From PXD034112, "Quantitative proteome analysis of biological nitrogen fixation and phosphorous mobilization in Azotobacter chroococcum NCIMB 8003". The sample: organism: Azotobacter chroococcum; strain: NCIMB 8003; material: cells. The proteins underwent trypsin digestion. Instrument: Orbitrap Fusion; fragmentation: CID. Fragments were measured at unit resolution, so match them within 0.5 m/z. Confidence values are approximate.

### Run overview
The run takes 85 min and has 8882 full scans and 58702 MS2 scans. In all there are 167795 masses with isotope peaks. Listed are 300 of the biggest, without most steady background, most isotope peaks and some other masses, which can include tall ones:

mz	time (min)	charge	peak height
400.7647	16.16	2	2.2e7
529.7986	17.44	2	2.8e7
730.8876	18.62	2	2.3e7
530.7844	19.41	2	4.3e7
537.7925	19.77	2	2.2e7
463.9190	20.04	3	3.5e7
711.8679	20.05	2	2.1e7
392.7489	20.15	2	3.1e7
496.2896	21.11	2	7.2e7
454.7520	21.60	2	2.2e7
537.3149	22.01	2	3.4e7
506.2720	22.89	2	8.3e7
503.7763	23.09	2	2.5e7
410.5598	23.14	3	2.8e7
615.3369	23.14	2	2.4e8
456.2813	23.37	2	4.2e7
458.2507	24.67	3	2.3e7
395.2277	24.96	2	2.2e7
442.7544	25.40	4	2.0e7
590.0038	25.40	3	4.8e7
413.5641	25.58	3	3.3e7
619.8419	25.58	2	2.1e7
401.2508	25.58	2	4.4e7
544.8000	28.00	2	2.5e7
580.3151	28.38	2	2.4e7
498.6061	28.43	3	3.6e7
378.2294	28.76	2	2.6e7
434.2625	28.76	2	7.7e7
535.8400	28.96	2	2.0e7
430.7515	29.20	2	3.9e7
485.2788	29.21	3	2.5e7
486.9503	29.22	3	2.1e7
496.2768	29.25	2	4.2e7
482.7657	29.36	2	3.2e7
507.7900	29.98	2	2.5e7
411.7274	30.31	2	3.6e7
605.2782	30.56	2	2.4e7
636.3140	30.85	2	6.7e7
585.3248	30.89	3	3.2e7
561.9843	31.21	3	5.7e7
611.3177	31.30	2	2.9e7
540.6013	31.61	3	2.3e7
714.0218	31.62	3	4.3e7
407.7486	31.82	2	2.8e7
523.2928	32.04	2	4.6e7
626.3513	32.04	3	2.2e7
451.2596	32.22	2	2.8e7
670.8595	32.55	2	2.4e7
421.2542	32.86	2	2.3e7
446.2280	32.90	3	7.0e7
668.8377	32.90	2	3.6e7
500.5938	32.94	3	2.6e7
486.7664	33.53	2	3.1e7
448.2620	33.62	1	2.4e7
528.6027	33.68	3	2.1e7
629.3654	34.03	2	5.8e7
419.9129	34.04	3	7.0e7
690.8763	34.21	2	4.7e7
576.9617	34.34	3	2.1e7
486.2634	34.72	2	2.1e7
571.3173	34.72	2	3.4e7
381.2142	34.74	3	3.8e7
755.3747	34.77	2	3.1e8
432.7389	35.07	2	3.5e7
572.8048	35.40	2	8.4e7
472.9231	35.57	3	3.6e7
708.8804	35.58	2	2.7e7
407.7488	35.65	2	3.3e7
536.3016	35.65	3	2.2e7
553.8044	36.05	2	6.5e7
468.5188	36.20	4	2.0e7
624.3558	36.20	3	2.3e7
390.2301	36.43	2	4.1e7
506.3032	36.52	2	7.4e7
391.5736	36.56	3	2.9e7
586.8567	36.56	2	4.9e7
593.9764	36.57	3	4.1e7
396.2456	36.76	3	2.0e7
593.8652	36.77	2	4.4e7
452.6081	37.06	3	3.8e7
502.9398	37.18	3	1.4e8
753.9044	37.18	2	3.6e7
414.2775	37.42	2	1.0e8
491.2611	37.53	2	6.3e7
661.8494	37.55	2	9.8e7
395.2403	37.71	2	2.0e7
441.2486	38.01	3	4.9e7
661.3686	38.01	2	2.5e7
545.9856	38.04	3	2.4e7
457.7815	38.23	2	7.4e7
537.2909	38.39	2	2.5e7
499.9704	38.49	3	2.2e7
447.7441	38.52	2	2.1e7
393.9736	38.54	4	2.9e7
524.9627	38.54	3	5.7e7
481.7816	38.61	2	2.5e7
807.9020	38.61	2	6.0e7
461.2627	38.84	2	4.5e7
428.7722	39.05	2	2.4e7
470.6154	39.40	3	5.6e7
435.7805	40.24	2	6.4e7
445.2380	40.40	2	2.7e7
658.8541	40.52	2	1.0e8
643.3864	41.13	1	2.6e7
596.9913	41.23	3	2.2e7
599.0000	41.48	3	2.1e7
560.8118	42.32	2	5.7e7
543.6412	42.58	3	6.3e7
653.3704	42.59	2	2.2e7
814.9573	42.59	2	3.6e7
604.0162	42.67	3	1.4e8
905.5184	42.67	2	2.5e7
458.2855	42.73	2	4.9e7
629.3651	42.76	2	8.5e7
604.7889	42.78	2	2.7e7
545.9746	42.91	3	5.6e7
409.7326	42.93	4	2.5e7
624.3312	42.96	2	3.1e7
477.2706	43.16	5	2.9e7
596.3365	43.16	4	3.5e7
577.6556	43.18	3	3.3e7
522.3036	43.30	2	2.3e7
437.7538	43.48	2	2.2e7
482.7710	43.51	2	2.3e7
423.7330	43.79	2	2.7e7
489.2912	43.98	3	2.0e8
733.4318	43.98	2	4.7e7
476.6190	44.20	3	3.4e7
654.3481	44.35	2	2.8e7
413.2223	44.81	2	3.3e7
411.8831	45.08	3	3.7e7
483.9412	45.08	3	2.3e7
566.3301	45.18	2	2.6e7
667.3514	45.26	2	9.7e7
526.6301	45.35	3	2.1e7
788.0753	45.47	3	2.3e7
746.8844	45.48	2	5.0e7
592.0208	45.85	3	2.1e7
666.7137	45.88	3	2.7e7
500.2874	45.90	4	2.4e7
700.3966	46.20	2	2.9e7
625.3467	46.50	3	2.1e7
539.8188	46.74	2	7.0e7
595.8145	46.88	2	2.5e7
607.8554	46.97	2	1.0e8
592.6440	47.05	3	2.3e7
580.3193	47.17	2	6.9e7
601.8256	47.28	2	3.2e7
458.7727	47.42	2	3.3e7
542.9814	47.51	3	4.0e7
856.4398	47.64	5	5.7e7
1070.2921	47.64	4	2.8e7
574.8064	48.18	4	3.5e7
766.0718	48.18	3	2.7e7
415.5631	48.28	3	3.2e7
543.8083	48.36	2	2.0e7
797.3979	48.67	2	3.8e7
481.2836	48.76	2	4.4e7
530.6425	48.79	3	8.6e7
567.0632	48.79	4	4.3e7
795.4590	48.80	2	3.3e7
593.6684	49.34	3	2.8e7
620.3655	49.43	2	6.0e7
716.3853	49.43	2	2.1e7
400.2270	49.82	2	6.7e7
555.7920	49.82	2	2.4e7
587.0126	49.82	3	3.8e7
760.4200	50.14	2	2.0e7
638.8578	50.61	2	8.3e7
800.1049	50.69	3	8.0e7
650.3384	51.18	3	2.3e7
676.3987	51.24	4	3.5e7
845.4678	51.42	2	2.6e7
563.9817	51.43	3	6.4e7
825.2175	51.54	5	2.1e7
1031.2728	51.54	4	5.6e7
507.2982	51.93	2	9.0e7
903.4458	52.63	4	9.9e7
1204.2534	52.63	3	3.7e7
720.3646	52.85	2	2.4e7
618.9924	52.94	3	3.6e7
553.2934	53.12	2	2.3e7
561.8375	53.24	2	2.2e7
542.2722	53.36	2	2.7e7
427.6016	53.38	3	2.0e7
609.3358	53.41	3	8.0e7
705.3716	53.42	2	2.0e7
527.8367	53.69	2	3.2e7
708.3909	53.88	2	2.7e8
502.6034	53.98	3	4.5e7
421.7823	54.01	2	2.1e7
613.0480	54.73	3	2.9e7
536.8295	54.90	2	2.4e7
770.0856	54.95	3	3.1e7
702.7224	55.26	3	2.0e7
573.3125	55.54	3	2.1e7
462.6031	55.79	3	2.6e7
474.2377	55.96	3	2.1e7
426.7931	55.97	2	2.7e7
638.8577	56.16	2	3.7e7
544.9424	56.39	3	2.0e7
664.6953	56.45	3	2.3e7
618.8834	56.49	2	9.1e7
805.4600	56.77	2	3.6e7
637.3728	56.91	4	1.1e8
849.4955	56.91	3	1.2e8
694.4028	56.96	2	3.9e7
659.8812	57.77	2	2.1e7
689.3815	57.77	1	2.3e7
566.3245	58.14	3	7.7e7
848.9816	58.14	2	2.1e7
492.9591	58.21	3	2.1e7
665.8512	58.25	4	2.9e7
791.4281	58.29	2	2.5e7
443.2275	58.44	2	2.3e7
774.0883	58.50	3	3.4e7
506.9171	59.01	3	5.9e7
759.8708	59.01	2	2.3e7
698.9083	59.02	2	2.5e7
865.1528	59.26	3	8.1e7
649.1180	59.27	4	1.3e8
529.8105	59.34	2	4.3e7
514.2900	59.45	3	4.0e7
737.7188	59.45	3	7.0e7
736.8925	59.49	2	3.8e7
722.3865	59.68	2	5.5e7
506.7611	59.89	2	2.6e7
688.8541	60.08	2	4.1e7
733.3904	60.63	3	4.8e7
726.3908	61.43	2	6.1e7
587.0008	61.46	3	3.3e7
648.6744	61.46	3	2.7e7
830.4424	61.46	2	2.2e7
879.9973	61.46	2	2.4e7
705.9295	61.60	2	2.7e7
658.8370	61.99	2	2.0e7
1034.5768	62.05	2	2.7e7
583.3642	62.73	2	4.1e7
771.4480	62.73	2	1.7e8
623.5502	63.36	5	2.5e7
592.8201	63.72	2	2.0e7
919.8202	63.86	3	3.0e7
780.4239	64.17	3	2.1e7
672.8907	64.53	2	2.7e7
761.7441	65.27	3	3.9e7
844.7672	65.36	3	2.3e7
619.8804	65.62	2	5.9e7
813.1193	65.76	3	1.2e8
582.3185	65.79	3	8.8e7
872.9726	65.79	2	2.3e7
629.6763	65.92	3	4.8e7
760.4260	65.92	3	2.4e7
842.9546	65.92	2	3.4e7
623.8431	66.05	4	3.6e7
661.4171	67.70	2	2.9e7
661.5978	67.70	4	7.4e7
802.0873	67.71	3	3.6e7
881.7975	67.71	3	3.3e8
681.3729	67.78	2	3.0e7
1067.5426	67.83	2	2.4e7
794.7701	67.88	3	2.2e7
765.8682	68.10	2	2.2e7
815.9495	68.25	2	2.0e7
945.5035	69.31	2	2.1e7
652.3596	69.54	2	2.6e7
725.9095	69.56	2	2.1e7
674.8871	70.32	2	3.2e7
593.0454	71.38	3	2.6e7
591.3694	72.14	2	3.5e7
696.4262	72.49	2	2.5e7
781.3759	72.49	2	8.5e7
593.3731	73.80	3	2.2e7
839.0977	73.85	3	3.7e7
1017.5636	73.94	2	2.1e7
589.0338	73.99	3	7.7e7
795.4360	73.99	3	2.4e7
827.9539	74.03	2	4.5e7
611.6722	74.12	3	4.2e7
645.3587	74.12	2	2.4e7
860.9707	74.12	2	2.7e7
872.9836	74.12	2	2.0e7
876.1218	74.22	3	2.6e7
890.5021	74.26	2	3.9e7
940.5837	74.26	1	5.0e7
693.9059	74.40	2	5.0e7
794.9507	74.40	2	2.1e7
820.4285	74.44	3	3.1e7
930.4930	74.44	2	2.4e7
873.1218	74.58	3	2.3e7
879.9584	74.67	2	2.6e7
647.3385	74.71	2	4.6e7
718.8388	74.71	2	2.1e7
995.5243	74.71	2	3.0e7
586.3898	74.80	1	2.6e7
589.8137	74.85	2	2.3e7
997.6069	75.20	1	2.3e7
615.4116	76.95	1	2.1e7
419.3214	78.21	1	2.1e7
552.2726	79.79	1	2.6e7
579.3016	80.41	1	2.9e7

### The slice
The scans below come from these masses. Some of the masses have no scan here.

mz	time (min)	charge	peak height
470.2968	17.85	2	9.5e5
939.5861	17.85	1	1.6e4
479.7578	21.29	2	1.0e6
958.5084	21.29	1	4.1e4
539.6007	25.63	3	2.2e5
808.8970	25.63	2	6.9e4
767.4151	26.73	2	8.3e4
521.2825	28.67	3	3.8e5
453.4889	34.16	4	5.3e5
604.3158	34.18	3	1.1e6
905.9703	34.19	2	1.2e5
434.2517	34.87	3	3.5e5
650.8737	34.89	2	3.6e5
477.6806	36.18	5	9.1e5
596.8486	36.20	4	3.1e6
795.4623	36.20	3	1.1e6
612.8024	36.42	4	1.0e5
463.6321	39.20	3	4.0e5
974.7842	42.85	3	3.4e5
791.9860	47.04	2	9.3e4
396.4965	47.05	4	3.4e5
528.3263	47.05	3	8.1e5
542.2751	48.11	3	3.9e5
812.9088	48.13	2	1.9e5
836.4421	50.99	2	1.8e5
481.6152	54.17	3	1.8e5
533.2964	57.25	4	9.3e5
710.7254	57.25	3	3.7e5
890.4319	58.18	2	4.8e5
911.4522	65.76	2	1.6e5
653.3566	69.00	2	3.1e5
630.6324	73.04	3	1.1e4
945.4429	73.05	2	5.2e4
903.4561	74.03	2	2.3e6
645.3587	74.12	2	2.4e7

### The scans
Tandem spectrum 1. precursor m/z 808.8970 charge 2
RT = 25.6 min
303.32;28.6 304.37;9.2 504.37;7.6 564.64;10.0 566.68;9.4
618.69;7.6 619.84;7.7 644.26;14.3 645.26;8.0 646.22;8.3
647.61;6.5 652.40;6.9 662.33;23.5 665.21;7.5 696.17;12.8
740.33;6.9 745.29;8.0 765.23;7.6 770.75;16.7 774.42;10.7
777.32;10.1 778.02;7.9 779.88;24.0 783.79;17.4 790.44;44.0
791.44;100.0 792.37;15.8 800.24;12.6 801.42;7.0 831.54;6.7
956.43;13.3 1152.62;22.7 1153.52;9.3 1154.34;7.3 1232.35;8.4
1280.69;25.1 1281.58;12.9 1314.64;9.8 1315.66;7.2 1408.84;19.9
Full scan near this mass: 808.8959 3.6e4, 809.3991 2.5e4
Proposed peptide: HAQGAYVIDEDDKR (99%)
Assigned peaks: y(2) at 303.32, y(5) at 662.33, y(6) at 777.32, y(9) at 1152.62, y(11) at 1280.69, y(12) at 1408.84, y(13)++ at 740.33, b(12) at 1314.64, p-H2O++ at 800.24, y(9) 13C at 1153.52, y(11) 13C at 1281.58, b(12) 13C at 1315.66

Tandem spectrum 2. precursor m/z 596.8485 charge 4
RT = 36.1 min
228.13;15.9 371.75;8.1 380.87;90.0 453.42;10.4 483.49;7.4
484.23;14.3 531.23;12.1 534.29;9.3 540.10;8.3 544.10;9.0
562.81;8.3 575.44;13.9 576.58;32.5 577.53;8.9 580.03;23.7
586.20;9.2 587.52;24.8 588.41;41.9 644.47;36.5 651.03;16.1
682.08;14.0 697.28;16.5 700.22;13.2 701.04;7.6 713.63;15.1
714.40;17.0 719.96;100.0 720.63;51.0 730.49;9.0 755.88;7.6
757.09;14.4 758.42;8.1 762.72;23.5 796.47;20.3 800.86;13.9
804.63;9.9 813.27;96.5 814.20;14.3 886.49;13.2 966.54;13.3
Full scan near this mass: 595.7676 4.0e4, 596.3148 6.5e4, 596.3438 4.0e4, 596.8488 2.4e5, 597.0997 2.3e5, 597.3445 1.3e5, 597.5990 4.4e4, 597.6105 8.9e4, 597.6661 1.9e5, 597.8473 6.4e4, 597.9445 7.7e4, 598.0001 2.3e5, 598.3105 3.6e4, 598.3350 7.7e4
Proposed peptide: VQNLSDKPLTLKTADGKTEVVK (99%)
Assigned peaks: y(5) at 575.44, y(7)++ at 380.87, y(11)++ at 588.41, y(15)++ at 800.86, y(15)+++ at 534.29, y(19)+++ at 682.08, y(21)+++ at 762.72, b(14)++ at 755.88, b(15)++ at 813.27, b(2) or y(2)-H2O at 228.13, y(18)+++ or y(12)++ at 644.47, b(13)++ or y(20)+++ at 719.96

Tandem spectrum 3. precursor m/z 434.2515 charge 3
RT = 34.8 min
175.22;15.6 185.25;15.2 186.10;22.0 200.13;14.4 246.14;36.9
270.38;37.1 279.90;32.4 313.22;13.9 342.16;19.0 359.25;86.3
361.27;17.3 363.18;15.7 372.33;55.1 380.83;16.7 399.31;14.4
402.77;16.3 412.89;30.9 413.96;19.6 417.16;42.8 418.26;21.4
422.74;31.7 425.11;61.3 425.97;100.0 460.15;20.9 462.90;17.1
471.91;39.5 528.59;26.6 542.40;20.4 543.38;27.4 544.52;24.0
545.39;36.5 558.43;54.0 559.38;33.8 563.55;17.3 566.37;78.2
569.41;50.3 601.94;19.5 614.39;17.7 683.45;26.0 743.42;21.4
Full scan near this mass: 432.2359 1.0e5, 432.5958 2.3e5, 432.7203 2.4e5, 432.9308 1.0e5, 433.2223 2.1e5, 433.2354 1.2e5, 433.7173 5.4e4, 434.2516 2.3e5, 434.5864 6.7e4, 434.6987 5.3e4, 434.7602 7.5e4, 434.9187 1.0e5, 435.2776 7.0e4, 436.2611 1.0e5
Proposed peptide: AKLTEAEQALAR (99%)
Assigned peaks: y(1) at 175.22, y(2) at 246.14, y(3) at 359.25, y(5) at 558.43, y(5)++ at 279.90, b(2) at 200.13, b(3) at 313.22, b(5) at 543.38, b(6) at 614.39, b(7) at 743.42, b(7)++ at 372.33, b(9)++ at 471.91, b(10)++ at 528.59, y(10)-H2O++ at 542.40, b(7)-H2O++ at 363.18, b(9)-H2O++ at 462.90

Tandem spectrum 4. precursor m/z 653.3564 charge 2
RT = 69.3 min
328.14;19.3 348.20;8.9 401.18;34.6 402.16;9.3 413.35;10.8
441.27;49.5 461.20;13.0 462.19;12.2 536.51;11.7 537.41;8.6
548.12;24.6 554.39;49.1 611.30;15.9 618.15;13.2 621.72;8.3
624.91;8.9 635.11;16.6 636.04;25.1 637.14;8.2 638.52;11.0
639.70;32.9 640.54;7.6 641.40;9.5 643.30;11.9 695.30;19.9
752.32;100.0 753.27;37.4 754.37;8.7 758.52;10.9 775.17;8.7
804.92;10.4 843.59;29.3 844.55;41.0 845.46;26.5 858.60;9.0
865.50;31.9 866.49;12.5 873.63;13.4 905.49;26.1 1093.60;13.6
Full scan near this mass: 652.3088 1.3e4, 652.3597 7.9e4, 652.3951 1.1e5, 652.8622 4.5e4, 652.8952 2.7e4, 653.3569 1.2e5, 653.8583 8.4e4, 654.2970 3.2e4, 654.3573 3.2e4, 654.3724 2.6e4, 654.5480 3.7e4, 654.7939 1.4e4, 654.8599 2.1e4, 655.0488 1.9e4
Proposed peptide: VIDLIGFM[+15.9949]PER (99%)
Assigned peaks: y(3) at 401.18, y(4) at 548.12, y(5) at 695.30, y(5)++ at 348.20, y(6) at 752.32, y(7) at 865.50, y(9) at 1093.60, b(3) at 328.14, b(4) at 441.27, b(5) at 554.39, b(6) at 611.30, b(7) at 758.52, b(8) at 905.49, a(4) at 413.35, y(3) 13C at 402.16, y(6) 13C at 753.27, y(7) 13C at 866.49

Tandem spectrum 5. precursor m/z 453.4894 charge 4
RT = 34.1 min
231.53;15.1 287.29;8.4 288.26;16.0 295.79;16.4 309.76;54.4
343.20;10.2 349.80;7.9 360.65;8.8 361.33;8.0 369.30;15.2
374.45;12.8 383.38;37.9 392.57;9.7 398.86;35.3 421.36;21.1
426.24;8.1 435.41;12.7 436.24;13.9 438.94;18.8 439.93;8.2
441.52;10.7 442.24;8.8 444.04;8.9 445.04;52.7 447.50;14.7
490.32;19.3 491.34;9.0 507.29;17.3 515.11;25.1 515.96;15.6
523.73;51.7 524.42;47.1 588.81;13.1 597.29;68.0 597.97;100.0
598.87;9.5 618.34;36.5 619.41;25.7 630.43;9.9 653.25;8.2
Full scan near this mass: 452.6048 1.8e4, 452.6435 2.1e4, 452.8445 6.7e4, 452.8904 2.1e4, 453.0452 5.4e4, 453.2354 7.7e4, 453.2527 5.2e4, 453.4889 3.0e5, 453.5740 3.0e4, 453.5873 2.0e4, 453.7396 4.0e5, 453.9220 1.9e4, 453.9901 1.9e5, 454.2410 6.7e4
Proposed peptide: ARDFQFQSKELNEAK (99%)
Assigned peaks: y(9)++ at 523.73, y(9)+++ at 349.80, y(10)++ at 597.29, y(10)+++ at 398.86, b(3) at 343.20, b(4) at 490.32, b(5) at 618.34, b(5)++ at 309.76, b(6)++ at 383.38, b(7)++ at 447.50

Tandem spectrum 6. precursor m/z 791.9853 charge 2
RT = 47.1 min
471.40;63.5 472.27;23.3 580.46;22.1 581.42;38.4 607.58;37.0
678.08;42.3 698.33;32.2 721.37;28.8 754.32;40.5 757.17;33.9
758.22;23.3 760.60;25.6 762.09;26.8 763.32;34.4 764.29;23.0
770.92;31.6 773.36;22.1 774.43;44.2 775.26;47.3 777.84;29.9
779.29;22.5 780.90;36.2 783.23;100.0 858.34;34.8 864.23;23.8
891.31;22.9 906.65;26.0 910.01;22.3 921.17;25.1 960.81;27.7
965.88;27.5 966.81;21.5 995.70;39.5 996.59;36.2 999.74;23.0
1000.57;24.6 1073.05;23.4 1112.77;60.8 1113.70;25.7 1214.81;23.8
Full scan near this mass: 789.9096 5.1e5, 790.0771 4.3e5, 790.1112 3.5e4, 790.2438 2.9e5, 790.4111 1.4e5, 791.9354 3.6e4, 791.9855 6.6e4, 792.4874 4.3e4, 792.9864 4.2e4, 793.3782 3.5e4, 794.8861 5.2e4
Proposed peptide: VGQTLLLHHLPNLK (90%)
Assigned peaks: y(4) at 471.40, y(6) at 721.37, y(7) at 858.34, b(9) at 999.74, b(10) at 1112.77, p-H2O++ at 783.23, y(4) 13C at 472.27, b(10) 13C at 1113.70

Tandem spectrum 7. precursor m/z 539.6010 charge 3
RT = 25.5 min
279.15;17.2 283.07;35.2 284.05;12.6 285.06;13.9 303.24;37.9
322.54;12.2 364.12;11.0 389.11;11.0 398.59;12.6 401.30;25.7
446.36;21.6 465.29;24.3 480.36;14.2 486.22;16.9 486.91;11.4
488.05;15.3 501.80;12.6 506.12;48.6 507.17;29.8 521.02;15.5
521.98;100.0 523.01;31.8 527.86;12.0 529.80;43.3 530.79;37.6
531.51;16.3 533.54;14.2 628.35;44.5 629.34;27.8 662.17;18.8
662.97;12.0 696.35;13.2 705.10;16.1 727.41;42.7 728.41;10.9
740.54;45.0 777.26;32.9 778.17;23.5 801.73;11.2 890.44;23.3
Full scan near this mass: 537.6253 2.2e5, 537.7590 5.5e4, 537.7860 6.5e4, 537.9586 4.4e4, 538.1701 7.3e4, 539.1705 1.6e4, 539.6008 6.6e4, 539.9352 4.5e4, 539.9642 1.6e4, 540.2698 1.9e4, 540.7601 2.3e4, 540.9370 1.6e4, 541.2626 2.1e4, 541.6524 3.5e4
The same neutral mass as scan 1, in a different charge state and at about the same time. The peaks in common include scan 1's y(2), y(6) and y(13)++.
Proposed peptide: HAQGAYVIDEDDKR (99%)
Assigned peaks: y(2) at 303.24, y(6) at 777.26, y(7) at 890.44, y(12)++ at 705.10, y(13)++ at 740.54, b(5) at 465.29, b(6) at 628.35, b(7) at 727.41, b(7)++ at 364.12, b(7) 13C at 728.41

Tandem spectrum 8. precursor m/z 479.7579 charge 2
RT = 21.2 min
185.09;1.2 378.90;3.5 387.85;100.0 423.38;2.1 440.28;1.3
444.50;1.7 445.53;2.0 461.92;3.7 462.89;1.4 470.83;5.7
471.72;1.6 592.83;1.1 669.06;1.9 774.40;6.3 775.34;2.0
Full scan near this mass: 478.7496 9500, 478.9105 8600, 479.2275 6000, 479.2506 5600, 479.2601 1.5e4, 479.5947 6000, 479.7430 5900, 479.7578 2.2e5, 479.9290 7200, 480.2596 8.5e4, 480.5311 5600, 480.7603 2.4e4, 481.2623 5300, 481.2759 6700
Proposed peptide: LAPGTSGEAR (90%)
Assigned peaks: y(8) at 774.40, y(8)++ at 387.85, b(5) at 440.28, y(8)-H2O++ at 378.90, p-H2O++ at 470.83, y(8) 13C at 775.34

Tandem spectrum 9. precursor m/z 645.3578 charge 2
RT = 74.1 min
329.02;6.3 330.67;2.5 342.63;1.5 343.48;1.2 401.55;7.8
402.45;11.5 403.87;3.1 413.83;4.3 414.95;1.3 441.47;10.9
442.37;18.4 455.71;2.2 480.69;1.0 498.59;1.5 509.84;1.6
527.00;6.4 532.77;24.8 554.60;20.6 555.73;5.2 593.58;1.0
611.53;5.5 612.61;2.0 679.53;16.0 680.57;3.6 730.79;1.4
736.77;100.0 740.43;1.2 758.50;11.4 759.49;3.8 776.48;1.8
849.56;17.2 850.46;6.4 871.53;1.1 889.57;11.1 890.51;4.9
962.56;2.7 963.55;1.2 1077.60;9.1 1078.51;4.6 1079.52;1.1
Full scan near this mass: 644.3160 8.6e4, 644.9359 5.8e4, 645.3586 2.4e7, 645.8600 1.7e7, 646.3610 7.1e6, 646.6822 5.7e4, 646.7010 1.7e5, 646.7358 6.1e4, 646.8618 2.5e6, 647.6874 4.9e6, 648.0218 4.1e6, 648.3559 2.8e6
Compared with scan 4, this peptide measures about 16.00 Da lighter. Recurring here: scan 4's b(4), b(5), b(6), b(7) and y(3). Shifted by that mass: that scan's b(8) to 889.57, y(5) to 679.53, y(6) to 736.77, y(7) to 849.56, y(9) to 1077.60.
Proposed peptide: VIDLIGFMPER (99%)
Assigned peaks: y(3) at 401.55, y(5) at 679.53, y(6) at 736.77, y(7) at 849.56, y(8) at 962.56, y(9) at 1077.60, b(4) at 441.47, b(5) at 554.60, b(6) at 611.53, b(7) at 758.50, b(8) at 889.57, b(5) 13C at 555.73, b(6) 13C at 612.61, y(5) 13C at 680.57, b(7) 13C at 759.49, y(7) 13C at 850.46, b(8) 13C at 890.51, y(8) 13C at 963.55, y(9) 13C at 1078.51

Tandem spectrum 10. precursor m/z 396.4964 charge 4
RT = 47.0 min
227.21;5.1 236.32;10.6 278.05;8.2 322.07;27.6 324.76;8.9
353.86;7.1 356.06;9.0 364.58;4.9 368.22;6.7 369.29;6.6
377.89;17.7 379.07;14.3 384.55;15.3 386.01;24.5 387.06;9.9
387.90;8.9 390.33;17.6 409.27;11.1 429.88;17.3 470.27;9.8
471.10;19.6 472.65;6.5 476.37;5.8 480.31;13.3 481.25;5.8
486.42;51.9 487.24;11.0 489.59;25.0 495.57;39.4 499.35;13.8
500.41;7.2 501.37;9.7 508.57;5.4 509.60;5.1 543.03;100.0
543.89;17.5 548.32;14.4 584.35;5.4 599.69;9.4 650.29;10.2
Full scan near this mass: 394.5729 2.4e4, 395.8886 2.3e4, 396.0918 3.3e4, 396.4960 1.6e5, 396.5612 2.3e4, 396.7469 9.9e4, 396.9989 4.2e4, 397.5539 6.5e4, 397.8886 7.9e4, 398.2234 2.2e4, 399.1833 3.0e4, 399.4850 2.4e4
Proposed peptide: VGQTLLLHHLPNLK (99%)
Assigned peaks: y(4) at 471.10, y(5) at 584.35, y(7)++ at 429.88, y(8)++ at 486.42, y(9)++ at 543.03, y(10)++ at 599.69, y(12)+++ at 476.37, y(13)+++ at 495.57, b(4) at 386.01, y(3)-H2O at 356.06

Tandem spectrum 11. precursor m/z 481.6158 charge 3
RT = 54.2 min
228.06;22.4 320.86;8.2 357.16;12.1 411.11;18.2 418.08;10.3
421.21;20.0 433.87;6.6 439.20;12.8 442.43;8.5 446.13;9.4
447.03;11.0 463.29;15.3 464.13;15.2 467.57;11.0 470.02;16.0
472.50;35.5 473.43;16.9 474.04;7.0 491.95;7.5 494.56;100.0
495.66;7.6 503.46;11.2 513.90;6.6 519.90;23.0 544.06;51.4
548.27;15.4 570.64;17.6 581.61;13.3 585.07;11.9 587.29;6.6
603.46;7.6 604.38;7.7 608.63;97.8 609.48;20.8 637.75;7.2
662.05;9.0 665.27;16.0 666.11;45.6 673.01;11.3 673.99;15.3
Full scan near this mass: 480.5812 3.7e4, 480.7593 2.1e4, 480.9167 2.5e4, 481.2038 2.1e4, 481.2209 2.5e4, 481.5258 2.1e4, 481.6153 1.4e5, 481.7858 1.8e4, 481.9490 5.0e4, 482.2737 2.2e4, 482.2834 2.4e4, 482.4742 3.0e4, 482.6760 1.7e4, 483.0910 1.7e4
Proposed peptide: INEVFAEIPRVR (98%)
Assigned peaks: y(5)++ at 320.86, y(7)++ at 421.21, y(8)++ at 494.56, y(9)++ at 544.06, y(10)++ at 608.63, y(11)++ at 665.27, b(2) at 228.06, b(3) at 357.16, b(5) at 603.46, b(4)-NH3 at 439.20

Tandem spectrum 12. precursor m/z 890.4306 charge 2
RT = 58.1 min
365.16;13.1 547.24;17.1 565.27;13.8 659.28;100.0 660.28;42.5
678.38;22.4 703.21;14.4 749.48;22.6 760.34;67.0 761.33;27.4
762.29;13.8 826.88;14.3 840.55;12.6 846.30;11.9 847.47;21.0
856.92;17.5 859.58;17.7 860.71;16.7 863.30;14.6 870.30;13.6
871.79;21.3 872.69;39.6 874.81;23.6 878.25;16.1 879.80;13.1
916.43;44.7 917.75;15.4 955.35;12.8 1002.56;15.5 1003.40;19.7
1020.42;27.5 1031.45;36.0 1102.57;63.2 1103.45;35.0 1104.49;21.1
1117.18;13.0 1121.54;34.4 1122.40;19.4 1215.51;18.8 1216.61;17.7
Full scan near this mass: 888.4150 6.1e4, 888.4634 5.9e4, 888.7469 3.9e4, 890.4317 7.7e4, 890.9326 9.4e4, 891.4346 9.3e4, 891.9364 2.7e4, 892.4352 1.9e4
Proposed peptide: SC[+57.0215]GFLIADGVTPSNEGR (90%)
Assigned peaks: y(6) at 659.28, y(7) at 760.34, y(9) at 916.43, y(10) at 1031.45, y(11) at 1102.57, y(12) at 1215.51, b(5) at 565.27, b(6) at 678.38, b(7) at 749.48, b(10) at 1020.42, b(11) at 1121.54, b(5)-H2O at 547.24, b(8)-H2O at 846.30, y(6) 13C at 660.28, y(7) 13C at 761.33, y(11) 13C at 1103.45, b(11) 13C at 1122.40, y(12) 13C at 1216.61

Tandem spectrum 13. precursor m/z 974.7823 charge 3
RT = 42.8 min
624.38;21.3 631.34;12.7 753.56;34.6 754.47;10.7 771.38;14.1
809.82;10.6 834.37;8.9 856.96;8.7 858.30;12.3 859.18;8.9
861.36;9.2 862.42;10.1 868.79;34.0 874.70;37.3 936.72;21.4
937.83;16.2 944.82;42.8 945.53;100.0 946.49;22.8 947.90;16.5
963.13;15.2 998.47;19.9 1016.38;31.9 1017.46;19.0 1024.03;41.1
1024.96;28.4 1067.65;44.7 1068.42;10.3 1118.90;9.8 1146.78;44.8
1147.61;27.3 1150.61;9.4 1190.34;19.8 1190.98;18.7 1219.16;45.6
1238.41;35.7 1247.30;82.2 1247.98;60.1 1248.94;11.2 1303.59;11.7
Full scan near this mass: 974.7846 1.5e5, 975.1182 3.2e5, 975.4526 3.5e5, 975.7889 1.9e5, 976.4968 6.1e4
Proposed peptide: DWQGGSGTSGTPASQGGNRAESPIGGPAGEH (90%)
Assigned peaks: y(7) at 624.38, y(9) at 834.37, y(16)++ at 753.56, y(18)++ at 861.36, y(20)++ at 944.82, y(22)++ at 1024.03, y(23)++ at 1067.65, y(25)++ at 1146.78, y(26)++ at 1190.34, y(28)++ at 1247.30, y(29)+++ at 874.70, b(6) at 631.34, b(8)-H2O at 771.38, b(9)-H2O at 858.30, b(11)-H2O at 1016.38, b(11)-H2O 13C at 1017.46

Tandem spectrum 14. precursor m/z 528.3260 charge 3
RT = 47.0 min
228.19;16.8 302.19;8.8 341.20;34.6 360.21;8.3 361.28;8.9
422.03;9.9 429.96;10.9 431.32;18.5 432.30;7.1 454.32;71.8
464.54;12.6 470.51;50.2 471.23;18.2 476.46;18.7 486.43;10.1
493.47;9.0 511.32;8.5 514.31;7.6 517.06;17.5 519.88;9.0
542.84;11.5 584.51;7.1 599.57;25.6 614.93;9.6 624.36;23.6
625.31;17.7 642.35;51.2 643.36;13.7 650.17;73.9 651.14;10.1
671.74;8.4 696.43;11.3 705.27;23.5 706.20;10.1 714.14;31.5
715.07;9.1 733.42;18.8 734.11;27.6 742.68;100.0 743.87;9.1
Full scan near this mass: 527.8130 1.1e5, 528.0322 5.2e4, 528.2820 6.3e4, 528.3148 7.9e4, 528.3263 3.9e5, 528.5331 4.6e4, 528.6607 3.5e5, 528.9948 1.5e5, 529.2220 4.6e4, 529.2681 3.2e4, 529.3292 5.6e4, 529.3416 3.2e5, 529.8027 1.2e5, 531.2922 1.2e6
Same neutral mass as scan 10, in a different charge state and at about the same time. The peaks in common include that scan's y(4), y(5), y(7)++, y(8)++, y(9)++, y(10)++ and y(12)+++.
Proposed peptide: VGQTLLLHHLPNLK (99%)
Assigned peaks: y(4) at 471.23, y(5) at 584.51, y(6)++ at 361.28, y(7)++ at 429.96, y(8)++ at 486.43, y(9)++ at 542.84, y(10)++ at 599.57, y(11)++ at 650.17, y(12)++ at 714.14, y(12)+++ at 476.46, y(13)++ at 742.68

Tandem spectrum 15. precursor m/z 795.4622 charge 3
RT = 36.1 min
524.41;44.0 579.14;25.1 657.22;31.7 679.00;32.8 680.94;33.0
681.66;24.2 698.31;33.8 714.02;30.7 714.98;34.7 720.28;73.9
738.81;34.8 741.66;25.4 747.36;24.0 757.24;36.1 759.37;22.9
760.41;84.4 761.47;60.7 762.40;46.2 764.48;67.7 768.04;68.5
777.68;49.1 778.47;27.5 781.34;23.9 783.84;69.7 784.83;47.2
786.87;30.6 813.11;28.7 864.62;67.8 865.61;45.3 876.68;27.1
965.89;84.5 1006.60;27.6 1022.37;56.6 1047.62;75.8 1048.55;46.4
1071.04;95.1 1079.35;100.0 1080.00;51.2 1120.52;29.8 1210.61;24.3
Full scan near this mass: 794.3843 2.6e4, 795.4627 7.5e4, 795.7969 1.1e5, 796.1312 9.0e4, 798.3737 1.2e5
Proposed peptide: VQNLSDKPLTLKTADGKTEVVK (90%)
Assigned peaks: y(7) at 760.41, y(10) at 1047.62, y(16)++ at 864.62, y(18)++ at 965.89, y(19)++ at 1022.37, y(20)++ at 1079.35, b(6) at 657.22, b(15)++ at 813.11, b(19)+++ at 680.94, y(10) 13C at 1048.55

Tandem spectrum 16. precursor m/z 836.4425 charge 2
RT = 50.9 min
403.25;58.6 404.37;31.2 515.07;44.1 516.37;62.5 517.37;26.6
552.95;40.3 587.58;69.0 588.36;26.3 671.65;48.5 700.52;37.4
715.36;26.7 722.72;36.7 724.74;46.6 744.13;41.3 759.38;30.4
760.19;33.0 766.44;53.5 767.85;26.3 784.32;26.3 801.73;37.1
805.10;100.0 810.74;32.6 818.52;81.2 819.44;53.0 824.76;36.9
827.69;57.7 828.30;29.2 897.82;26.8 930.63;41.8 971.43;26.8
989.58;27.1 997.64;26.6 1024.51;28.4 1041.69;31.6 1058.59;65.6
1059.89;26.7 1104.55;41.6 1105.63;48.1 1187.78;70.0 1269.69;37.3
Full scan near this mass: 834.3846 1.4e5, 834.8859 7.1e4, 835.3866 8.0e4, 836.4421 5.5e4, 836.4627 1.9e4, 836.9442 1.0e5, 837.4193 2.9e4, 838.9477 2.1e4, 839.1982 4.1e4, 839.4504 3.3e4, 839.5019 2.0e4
Proposed peptide: AVGADAEQTELALAQGK (99%)
Assigned peaks: y(4) at 403.25, y(5) at 516.37, y(7) at 700.52, y(9) at 930.63, y(10) at 1058.59, y(11) at 1187.78, b(13) at 1269.69, p-H2O++ at 827.69, p-NH3++ at 828.30, y(5) 13C at 517.37

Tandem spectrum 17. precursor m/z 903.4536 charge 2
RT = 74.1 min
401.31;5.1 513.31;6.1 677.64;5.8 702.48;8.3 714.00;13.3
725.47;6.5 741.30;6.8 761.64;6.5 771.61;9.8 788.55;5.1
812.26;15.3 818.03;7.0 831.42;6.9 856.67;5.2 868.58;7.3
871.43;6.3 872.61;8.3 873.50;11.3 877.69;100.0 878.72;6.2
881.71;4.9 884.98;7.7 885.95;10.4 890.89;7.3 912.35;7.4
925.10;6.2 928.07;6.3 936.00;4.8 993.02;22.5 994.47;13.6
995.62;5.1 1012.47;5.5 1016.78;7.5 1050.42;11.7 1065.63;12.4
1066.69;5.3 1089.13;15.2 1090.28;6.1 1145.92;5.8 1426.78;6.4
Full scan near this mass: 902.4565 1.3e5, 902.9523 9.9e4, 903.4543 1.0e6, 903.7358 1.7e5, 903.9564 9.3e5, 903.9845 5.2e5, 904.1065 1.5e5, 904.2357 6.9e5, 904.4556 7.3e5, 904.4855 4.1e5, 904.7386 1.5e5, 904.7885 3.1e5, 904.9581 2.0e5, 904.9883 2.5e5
Proposed peptide: TYDPTYAYEMAVIIR (99%)
Assigned peaks: y(3) at 401.31, y(6) at 702.48, y(7) at 831.42, y(8) at 994.47, y(9) at 1065.63, y(12) at 1426.78, y(12)++ at 714.00, y(13)++ at 771.61, b(6) at 741.30, b(7) at 812.26, y(8) 13C at 995.62, y(9) 13C at 1066.69

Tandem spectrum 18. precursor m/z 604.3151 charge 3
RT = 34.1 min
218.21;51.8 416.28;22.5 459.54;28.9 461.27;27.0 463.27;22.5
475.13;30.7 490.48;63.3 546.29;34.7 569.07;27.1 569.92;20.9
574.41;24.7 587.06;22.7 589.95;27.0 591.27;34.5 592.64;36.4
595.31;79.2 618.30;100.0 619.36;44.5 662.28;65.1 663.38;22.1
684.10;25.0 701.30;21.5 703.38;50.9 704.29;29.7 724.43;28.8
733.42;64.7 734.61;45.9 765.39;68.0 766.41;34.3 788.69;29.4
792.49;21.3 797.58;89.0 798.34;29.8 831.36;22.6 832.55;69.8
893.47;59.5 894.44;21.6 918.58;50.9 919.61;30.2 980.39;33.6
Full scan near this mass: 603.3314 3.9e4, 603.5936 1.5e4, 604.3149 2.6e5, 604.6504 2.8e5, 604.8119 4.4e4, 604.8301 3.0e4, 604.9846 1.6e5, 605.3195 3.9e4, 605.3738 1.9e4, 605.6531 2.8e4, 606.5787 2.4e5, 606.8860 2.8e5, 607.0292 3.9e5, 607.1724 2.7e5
Proposed peptide: ARDFQFQSKELNEAK (99%)
Assigned peaks: y(2) at 218.21, y(4) at 461.27, y(5) at 574.41, y(6) at 703.38, y(7) at 831.36, y(7)++ at 416.28, y(8) at 918.58, y(13)++ at 792.49, b(5) at 618.30, b(6) at 765.39, b(7) at 893.47, b(8) at 980.39, b(13)++ at 797.58, b(13)-H2O++ at 788.69, y(12)+++ or b(8)++ at 490.48, y(6) 13C at 704.29, b(6) 13C at 766.41, b(7) 13C at 894.44, y(8) 13C at 919.61

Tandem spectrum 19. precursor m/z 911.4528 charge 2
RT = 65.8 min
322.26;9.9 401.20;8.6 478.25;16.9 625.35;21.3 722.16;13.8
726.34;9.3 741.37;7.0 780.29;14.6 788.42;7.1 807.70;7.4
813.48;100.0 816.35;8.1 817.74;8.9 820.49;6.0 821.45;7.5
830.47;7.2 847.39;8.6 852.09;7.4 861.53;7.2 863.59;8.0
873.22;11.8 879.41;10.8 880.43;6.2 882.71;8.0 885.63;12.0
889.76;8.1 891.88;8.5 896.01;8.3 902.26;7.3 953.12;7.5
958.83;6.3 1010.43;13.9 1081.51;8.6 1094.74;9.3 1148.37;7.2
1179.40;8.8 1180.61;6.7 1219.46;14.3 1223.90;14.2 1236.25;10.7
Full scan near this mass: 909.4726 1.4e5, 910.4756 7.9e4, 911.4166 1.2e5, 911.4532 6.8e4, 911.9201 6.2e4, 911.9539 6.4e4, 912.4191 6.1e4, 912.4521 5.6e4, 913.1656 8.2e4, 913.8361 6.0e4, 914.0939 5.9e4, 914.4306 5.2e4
Relative to scan 17, the neutral mass is about 16.00 Da heavier. Shared peaks include scan 17's b(6) and y(3). Moved by the same mass, divided by the ion's charge: scan 17's y(7) to 847.39, y(8) to 1010.43, y(9) to 1081.51, y(12)++ to 722.16.
Proposed peptide: TYDPTYAYEM[+15.9949]AVIIR (90%)
Assigned peaks: y(3) at 401.20, y(7) at 847.39, y(8) at 1010.43, y(9) at 1081.51, y(12)++ at 722.16, b(6) at 741.37, y(7)-NH3 at 830.47, y(14)-H2O++ at 852.09, p-H2O++ at 902.26

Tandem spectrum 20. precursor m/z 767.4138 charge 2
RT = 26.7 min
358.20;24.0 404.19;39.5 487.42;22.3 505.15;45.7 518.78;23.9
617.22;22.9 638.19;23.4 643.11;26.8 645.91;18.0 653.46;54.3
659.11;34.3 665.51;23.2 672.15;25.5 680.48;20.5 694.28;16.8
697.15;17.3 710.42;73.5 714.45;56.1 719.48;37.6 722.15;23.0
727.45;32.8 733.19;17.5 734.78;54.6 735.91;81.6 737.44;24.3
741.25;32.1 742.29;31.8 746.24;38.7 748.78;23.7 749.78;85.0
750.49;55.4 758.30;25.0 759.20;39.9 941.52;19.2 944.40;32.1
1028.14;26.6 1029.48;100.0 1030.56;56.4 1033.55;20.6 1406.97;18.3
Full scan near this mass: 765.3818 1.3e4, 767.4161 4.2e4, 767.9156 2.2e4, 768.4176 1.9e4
Proposed peptide: YHTVRGSLDTTGVK (70%)
Assigned peaks: y(4) at 404.19, y(5) at 505.15, y(7) at 733.19, y(10) at 1033.55, y(12)++ at 617.22, b(6) at 714.45, b(9) at 1029.48, b(13)++ at 694.28, y(7)-H2O++ at 358.20, b(6)-NH3 at 697.15, p-H2O++ at 758.30, p-NH3++ at 759.20, b(9) 13C at 1030.56

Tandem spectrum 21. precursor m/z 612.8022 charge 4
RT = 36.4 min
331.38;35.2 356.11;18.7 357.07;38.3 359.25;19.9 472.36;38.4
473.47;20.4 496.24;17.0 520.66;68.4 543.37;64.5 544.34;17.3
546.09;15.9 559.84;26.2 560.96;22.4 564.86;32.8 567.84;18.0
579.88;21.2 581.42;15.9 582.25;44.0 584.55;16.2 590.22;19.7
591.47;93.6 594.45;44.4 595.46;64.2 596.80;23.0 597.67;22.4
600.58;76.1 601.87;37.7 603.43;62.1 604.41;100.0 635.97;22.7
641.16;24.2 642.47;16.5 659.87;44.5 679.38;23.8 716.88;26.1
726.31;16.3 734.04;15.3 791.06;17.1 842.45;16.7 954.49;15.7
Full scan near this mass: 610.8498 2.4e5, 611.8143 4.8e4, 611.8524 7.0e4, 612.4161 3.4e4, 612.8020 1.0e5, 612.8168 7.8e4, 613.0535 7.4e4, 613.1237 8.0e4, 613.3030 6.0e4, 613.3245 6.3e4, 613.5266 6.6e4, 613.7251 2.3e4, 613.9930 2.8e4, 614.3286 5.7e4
Proposed peptide: none found

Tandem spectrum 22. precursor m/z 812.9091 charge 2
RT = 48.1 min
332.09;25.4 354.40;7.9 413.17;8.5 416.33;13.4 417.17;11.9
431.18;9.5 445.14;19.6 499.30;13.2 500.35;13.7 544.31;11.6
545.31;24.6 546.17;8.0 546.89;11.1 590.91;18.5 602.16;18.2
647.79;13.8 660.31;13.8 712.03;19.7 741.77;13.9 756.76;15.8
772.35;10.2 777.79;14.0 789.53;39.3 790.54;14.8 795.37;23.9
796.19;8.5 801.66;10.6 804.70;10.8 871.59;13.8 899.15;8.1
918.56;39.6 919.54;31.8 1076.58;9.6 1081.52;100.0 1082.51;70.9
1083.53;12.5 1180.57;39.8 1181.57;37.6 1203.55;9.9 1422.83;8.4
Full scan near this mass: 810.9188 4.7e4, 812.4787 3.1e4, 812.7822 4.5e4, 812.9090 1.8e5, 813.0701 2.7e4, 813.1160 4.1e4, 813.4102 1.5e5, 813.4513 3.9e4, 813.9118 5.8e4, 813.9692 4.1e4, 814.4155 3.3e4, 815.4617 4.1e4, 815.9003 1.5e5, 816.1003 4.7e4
Proposed peptide: AMEIVYEEDELKR (99%)
Assigned peaks: y(3) at 416.33, y(4) at 545.31, y(5) at 660.31, y(6) at 789.53, y(7) at 918.56, y(8) at 1081.52, y(9) at 1180.57, y(9)++ at 590.91, y(10)++ at 647.79, y(11) at 1422.83, y(11)++ at 712.03, b(3) at 332.09, b(4) at 445.14, b(5) at 544.31, b(6)++ at 354.40, y(6)-NH3 at 772.35, y(4) 13C at 546.17, y(6) 13C at 790.54, y(8) 13C at 1082.51

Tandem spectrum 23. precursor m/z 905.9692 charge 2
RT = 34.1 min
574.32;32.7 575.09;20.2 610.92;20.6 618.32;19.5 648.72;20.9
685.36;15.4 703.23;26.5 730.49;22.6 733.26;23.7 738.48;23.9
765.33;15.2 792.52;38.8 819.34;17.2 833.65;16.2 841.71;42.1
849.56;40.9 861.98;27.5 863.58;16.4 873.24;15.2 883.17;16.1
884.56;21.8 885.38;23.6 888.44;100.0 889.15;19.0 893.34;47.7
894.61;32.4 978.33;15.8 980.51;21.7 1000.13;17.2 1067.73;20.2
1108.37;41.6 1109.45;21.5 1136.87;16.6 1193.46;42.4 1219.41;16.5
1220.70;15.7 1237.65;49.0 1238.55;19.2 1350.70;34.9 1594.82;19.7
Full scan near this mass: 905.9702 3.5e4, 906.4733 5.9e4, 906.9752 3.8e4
The same neutral mass as scan 18, at another charge and at about the same time. Shared peaks include that scan's b(5), b(6), b(7), b(8), y(5), y(6) and y(13)++.
Proposed peptide: ARDFQFQSKELNEAK (99%)
Assigned peaks: y(5) at 574.32, y(6) at 703.23, y(10) at 1193.46, y(13)++ at 792.52, b(5) at 618.32, b(6) at 765.33, b(7) at 893.34, b(8) at 980.51, b(9) at 1108.37, b(10) at 1237.65, b(11) at 1350.70, y(6)-H2O at 685.36, b(10)-H2O at 1219.41, b(9) 13C at 1109.45, b(10) 13C at 1238.55

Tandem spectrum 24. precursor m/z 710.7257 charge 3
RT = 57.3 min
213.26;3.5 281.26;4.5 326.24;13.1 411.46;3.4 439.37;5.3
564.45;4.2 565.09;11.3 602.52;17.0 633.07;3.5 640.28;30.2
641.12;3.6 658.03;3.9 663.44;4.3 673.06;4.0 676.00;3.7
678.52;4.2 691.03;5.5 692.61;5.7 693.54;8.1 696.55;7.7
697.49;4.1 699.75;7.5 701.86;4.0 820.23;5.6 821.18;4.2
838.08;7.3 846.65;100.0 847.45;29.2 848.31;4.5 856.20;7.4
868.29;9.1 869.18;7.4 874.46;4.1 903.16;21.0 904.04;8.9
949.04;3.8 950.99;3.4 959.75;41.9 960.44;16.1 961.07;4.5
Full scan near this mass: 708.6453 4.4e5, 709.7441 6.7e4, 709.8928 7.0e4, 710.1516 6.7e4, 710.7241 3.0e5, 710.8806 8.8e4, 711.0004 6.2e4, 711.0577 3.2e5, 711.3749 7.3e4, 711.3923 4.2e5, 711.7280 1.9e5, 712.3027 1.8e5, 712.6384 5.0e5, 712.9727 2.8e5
Proposed peptide: IVILPSDHLETPHFEVQR (90%)
Assigned peaks: y(5) at 678.52, y(14)++ at 846.65, y(14)+++ at 565.09, y(15)++ at 903.16, y(15)+++ at 602.52, y(16)++ at 959.75, y(16)+++ at 640.28, b(2) at 213.26, b(3) at 326.24, b(4) at 439.37

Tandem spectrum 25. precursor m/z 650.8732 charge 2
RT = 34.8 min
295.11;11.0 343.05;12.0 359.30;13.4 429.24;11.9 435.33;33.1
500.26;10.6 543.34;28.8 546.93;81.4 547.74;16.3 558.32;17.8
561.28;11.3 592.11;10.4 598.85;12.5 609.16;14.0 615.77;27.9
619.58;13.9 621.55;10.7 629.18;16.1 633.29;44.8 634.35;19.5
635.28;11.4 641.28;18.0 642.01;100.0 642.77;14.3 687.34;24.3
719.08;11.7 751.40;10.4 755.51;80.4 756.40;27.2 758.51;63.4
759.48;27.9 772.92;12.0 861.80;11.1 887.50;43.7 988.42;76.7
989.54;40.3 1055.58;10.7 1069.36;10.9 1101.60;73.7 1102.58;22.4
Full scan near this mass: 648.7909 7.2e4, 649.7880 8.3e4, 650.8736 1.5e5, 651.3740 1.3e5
The same neutral mass as scan 3, in a different charge state and at about the same time. Recurring here: scan 3's b(5), y(3) and y(5).
Proposed peptide: AKLTEAEQALAR (99%)
Assigned peaks: y(3) at 359.30, y(5) at 558.32, y(6) at 687.34, y(7) at 758.51, y(8) at 887.50, y(9) at 988.42, y(10) at 1101.60, b(5) at 543.34, b(10) at 1055.58, p-H2O++ at 642.01, y(7) 13C at 759.48, y(9) 13C at 989.54, y(10) 13C at 1102.58

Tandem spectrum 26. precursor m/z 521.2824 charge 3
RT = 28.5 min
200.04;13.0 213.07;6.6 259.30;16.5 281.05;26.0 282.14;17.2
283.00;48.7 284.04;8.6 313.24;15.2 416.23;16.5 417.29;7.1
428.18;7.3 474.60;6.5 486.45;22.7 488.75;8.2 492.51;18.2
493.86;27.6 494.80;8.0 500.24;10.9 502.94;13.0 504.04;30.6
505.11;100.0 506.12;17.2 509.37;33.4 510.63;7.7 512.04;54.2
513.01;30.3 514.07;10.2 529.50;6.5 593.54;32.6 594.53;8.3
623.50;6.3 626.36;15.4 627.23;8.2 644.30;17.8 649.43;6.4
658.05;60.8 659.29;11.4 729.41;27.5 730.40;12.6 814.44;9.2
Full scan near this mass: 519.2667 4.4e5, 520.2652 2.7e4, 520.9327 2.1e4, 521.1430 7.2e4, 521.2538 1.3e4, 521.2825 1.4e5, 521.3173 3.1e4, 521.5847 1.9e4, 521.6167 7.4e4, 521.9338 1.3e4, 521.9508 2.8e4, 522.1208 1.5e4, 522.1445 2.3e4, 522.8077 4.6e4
Proposed peptide: SC[+57.0215]EKAGVLAEVRSR (90%)
Assigned peaks: y(4)++ at 259.30, y(7)++ at 416.23, y(9)++ at 493.86, y(10)++ at 529.50, y(11)++ at 593.54, y(12)++ at 658.05, y(13)+++ at 492.51, b(4) at 505.11, y(4)-NH3 at 500.24, b(4) 13C at 506.12

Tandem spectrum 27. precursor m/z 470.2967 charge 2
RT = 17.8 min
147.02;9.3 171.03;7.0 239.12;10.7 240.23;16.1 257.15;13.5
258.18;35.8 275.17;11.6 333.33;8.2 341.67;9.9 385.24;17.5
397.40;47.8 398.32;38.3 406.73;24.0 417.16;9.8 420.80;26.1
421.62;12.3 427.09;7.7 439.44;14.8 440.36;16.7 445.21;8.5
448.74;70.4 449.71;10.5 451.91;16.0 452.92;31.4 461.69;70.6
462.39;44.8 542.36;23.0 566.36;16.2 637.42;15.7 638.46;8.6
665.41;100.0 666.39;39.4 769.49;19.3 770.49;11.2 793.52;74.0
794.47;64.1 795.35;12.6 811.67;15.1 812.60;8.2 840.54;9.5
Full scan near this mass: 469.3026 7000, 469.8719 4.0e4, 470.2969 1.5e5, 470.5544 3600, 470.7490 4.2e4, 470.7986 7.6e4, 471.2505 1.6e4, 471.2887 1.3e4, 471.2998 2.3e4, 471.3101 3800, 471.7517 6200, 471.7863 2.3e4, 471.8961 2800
Proposed peptide: VAARPAVQK (99%)
Assigned peaks: y(1) at 147.02, y(2) at 275.17, y(4) at 445.21, y(5) at 542.36, y(7) at 769.49, y(7)++ at 385.24, y(8) at 840.54, y(8)++ at 420.80, b(2) at 171.03, b(6) at 566.36, b(7) at 665.41, b(7)++ at 333.33, b(8) at 793.52, b(8)++ at 397.40, y(2)-H2O at 257.15, y(2)-NH3 at 258.18, a(7) at 637.42, p-H2O++ at 461.69, b(7) 13C at 666.39, y(7) 13C at 770.49

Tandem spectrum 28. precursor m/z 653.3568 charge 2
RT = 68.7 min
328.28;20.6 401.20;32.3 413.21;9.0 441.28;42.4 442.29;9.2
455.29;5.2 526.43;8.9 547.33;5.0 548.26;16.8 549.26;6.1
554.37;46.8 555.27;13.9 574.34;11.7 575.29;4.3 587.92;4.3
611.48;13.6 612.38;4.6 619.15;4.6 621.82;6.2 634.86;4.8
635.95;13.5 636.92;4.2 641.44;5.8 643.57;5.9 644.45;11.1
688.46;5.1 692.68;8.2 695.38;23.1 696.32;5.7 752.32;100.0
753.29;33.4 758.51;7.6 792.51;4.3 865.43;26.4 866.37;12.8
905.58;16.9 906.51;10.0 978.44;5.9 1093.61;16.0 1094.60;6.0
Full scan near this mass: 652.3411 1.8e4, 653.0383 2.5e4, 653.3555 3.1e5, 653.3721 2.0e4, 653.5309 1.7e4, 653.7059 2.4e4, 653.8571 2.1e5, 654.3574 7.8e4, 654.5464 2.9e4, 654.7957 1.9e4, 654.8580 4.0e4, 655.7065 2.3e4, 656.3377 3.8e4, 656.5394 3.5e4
The same precursor as scan 4. Recurring here: scan 4's b(7), b(8), y(3), y(4), y(5), y(6), y(7) and y(9).
Proposed peptide: VIDLIGFM[+15.9949]PER (99%)
Assigned peaks: y(3) at 401.20, y(4) at 548.26, y(5) at 695.38, y(6) at 752.32, y(7) at 865.43, y(8) at 978.44, y(9) at 1093.61, y(9)++ at 547.33, b(3) at 328.28, b(4) at 441.28, b(5) at 554.37, b(6) at 611.48, b(7) at 758.51, b(8) at 905.58, a(4) at 413.21, a(5) at 526.43, p-H2O++ at 644.45, b(4) 13C at 442.29, y(4) 13C at 549.26, b(5) 13C at 555.27, b(6) 13C at 612.38, y(5) 13C at 696.32, y(6) 13C at 753.29, y(7) 13C at 866.37, b(8) 13C at 906.51, y(9) 13C at 1094.60

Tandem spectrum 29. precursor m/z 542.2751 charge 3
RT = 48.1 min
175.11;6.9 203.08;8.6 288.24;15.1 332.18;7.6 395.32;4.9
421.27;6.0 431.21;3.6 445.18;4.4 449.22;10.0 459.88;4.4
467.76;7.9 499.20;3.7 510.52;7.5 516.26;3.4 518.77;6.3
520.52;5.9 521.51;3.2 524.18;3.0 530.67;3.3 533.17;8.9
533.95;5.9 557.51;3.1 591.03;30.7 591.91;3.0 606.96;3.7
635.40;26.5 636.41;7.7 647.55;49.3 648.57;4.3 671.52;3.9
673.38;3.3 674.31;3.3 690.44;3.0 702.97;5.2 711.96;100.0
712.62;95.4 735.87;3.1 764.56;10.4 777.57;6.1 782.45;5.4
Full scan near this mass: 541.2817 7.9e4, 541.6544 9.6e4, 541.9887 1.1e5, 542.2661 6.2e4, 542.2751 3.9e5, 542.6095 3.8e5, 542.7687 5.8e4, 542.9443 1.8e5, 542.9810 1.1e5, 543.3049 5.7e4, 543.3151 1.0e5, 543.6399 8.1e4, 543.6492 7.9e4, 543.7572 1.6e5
The same neutral mass as scan 22, in a different charge state and at about the same time. The peaks in common include that scan's b(3), b(4), y(9)++, y(10)++ and y(11)++.
Proposed peptide: AMEIVYEEDELKR (99%)
Assigned peaks: y(6)++ at 395.32, y(7)++ at 459.88, y(9)++ at 591.03, y(10)++ at 647.55, y(11)++ at 711.96, y(12)++ at 777.57, b(2) at 203.08, b(3) at 332.18, b(4) at 445.18

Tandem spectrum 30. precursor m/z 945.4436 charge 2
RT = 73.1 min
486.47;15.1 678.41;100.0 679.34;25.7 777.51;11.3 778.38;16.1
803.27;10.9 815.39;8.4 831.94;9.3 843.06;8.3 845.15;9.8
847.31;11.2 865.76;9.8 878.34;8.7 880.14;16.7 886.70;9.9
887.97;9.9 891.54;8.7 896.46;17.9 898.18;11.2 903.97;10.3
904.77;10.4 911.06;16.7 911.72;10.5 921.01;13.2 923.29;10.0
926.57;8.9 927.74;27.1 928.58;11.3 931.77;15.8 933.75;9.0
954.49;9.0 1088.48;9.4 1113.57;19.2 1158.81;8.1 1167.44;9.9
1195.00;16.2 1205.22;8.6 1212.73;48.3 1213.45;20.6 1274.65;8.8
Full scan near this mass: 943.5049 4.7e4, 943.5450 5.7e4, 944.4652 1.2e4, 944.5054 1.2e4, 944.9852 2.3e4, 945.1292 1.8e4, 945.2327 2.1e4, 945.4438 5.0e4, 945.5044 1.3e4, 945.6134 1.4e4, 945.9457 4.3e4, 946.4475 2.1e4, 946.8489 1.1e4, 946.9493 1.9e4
Proposed peptide: DYDETVYNLVPYGDAR (90%)
Assigned peaks: y(6) at 678.41, y(7) at 777.51, y(10) at 1167.44, y(15)++ at 887.97, b(9) at 1113.57, b(10) at 1212.73, y(6) 13C at 679.34

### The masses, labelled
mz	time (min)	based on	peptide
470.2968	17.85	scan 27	VAARPAVQK
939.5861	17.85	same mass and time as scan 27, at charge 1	VAARPAVQK
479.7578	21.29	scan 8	LAPGTSGEAR
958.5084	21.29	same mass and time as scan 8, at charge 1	LAPGTSGEAR
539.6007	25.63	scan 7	HAQGAYVIDEDDKR
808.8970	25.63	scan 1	HAQGAYVIDEDDKR
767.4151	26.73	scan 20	YHTVRGSLDTTGVK (uncertain)
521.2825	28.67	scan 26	SC[+57.0215]EKAGVLAEVRSR
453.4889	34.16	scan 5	ARDFQFQSKELNEAK
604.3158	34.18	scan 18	ARDFQFQSKELNEAK
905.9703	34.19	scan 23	ARDFQFQSKELNEAK
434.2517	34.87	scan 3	AKLTEAEQALAR
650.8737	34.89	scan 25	AKLTEAEQALAR
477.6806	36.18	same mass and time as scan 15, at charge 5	VQNLSDKPLTLKTADGKTEVVK
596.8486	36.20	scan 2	VQNLSDKPLTLKTADGKTEVVK
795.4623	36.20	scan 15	VQNLSDKPLTLKTADGKTEVVK
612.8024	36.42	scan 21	unlabelled
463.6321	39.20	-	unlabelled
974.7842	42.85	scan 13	DWQGGSGTSGTPASQGGNRAESPIGGPAGEH
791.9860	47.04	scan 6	VGQTLLLHHLPNLK
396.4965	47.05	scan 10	VGQTLLLHHLPNLK
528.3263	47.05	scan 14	VGQTLLLHHLPNLK
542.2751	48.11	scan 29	AMEIVYEEDELKR
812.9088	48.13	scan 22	AMEIVYEEDELKR
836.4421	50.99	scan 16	AVGADAEQTELALAQGK
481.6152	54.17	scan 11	INEVFAEIPRVR
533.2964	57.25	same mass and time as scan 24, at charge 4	IVILPSDHLETPHFEVQR
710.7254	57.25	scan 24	IVILPSDHLETPHFEVQR
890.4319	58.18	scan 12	SC[+57.0215]GFLIADGVTPSNEGR
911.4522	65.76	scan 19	TYDPTYAYEM[+15.9949]AVIIR
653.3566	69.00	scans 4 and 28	VIDLIGFM[+15.9949]PER
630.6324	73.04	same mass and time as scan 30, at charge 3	DYDETVYNLVPYGDAR
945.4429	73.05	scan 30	DYDETVYNLVPYGDAR
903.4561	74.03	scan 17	TYDPTYAYEMAVIIR
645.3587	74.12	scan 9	VIDLIGFMPER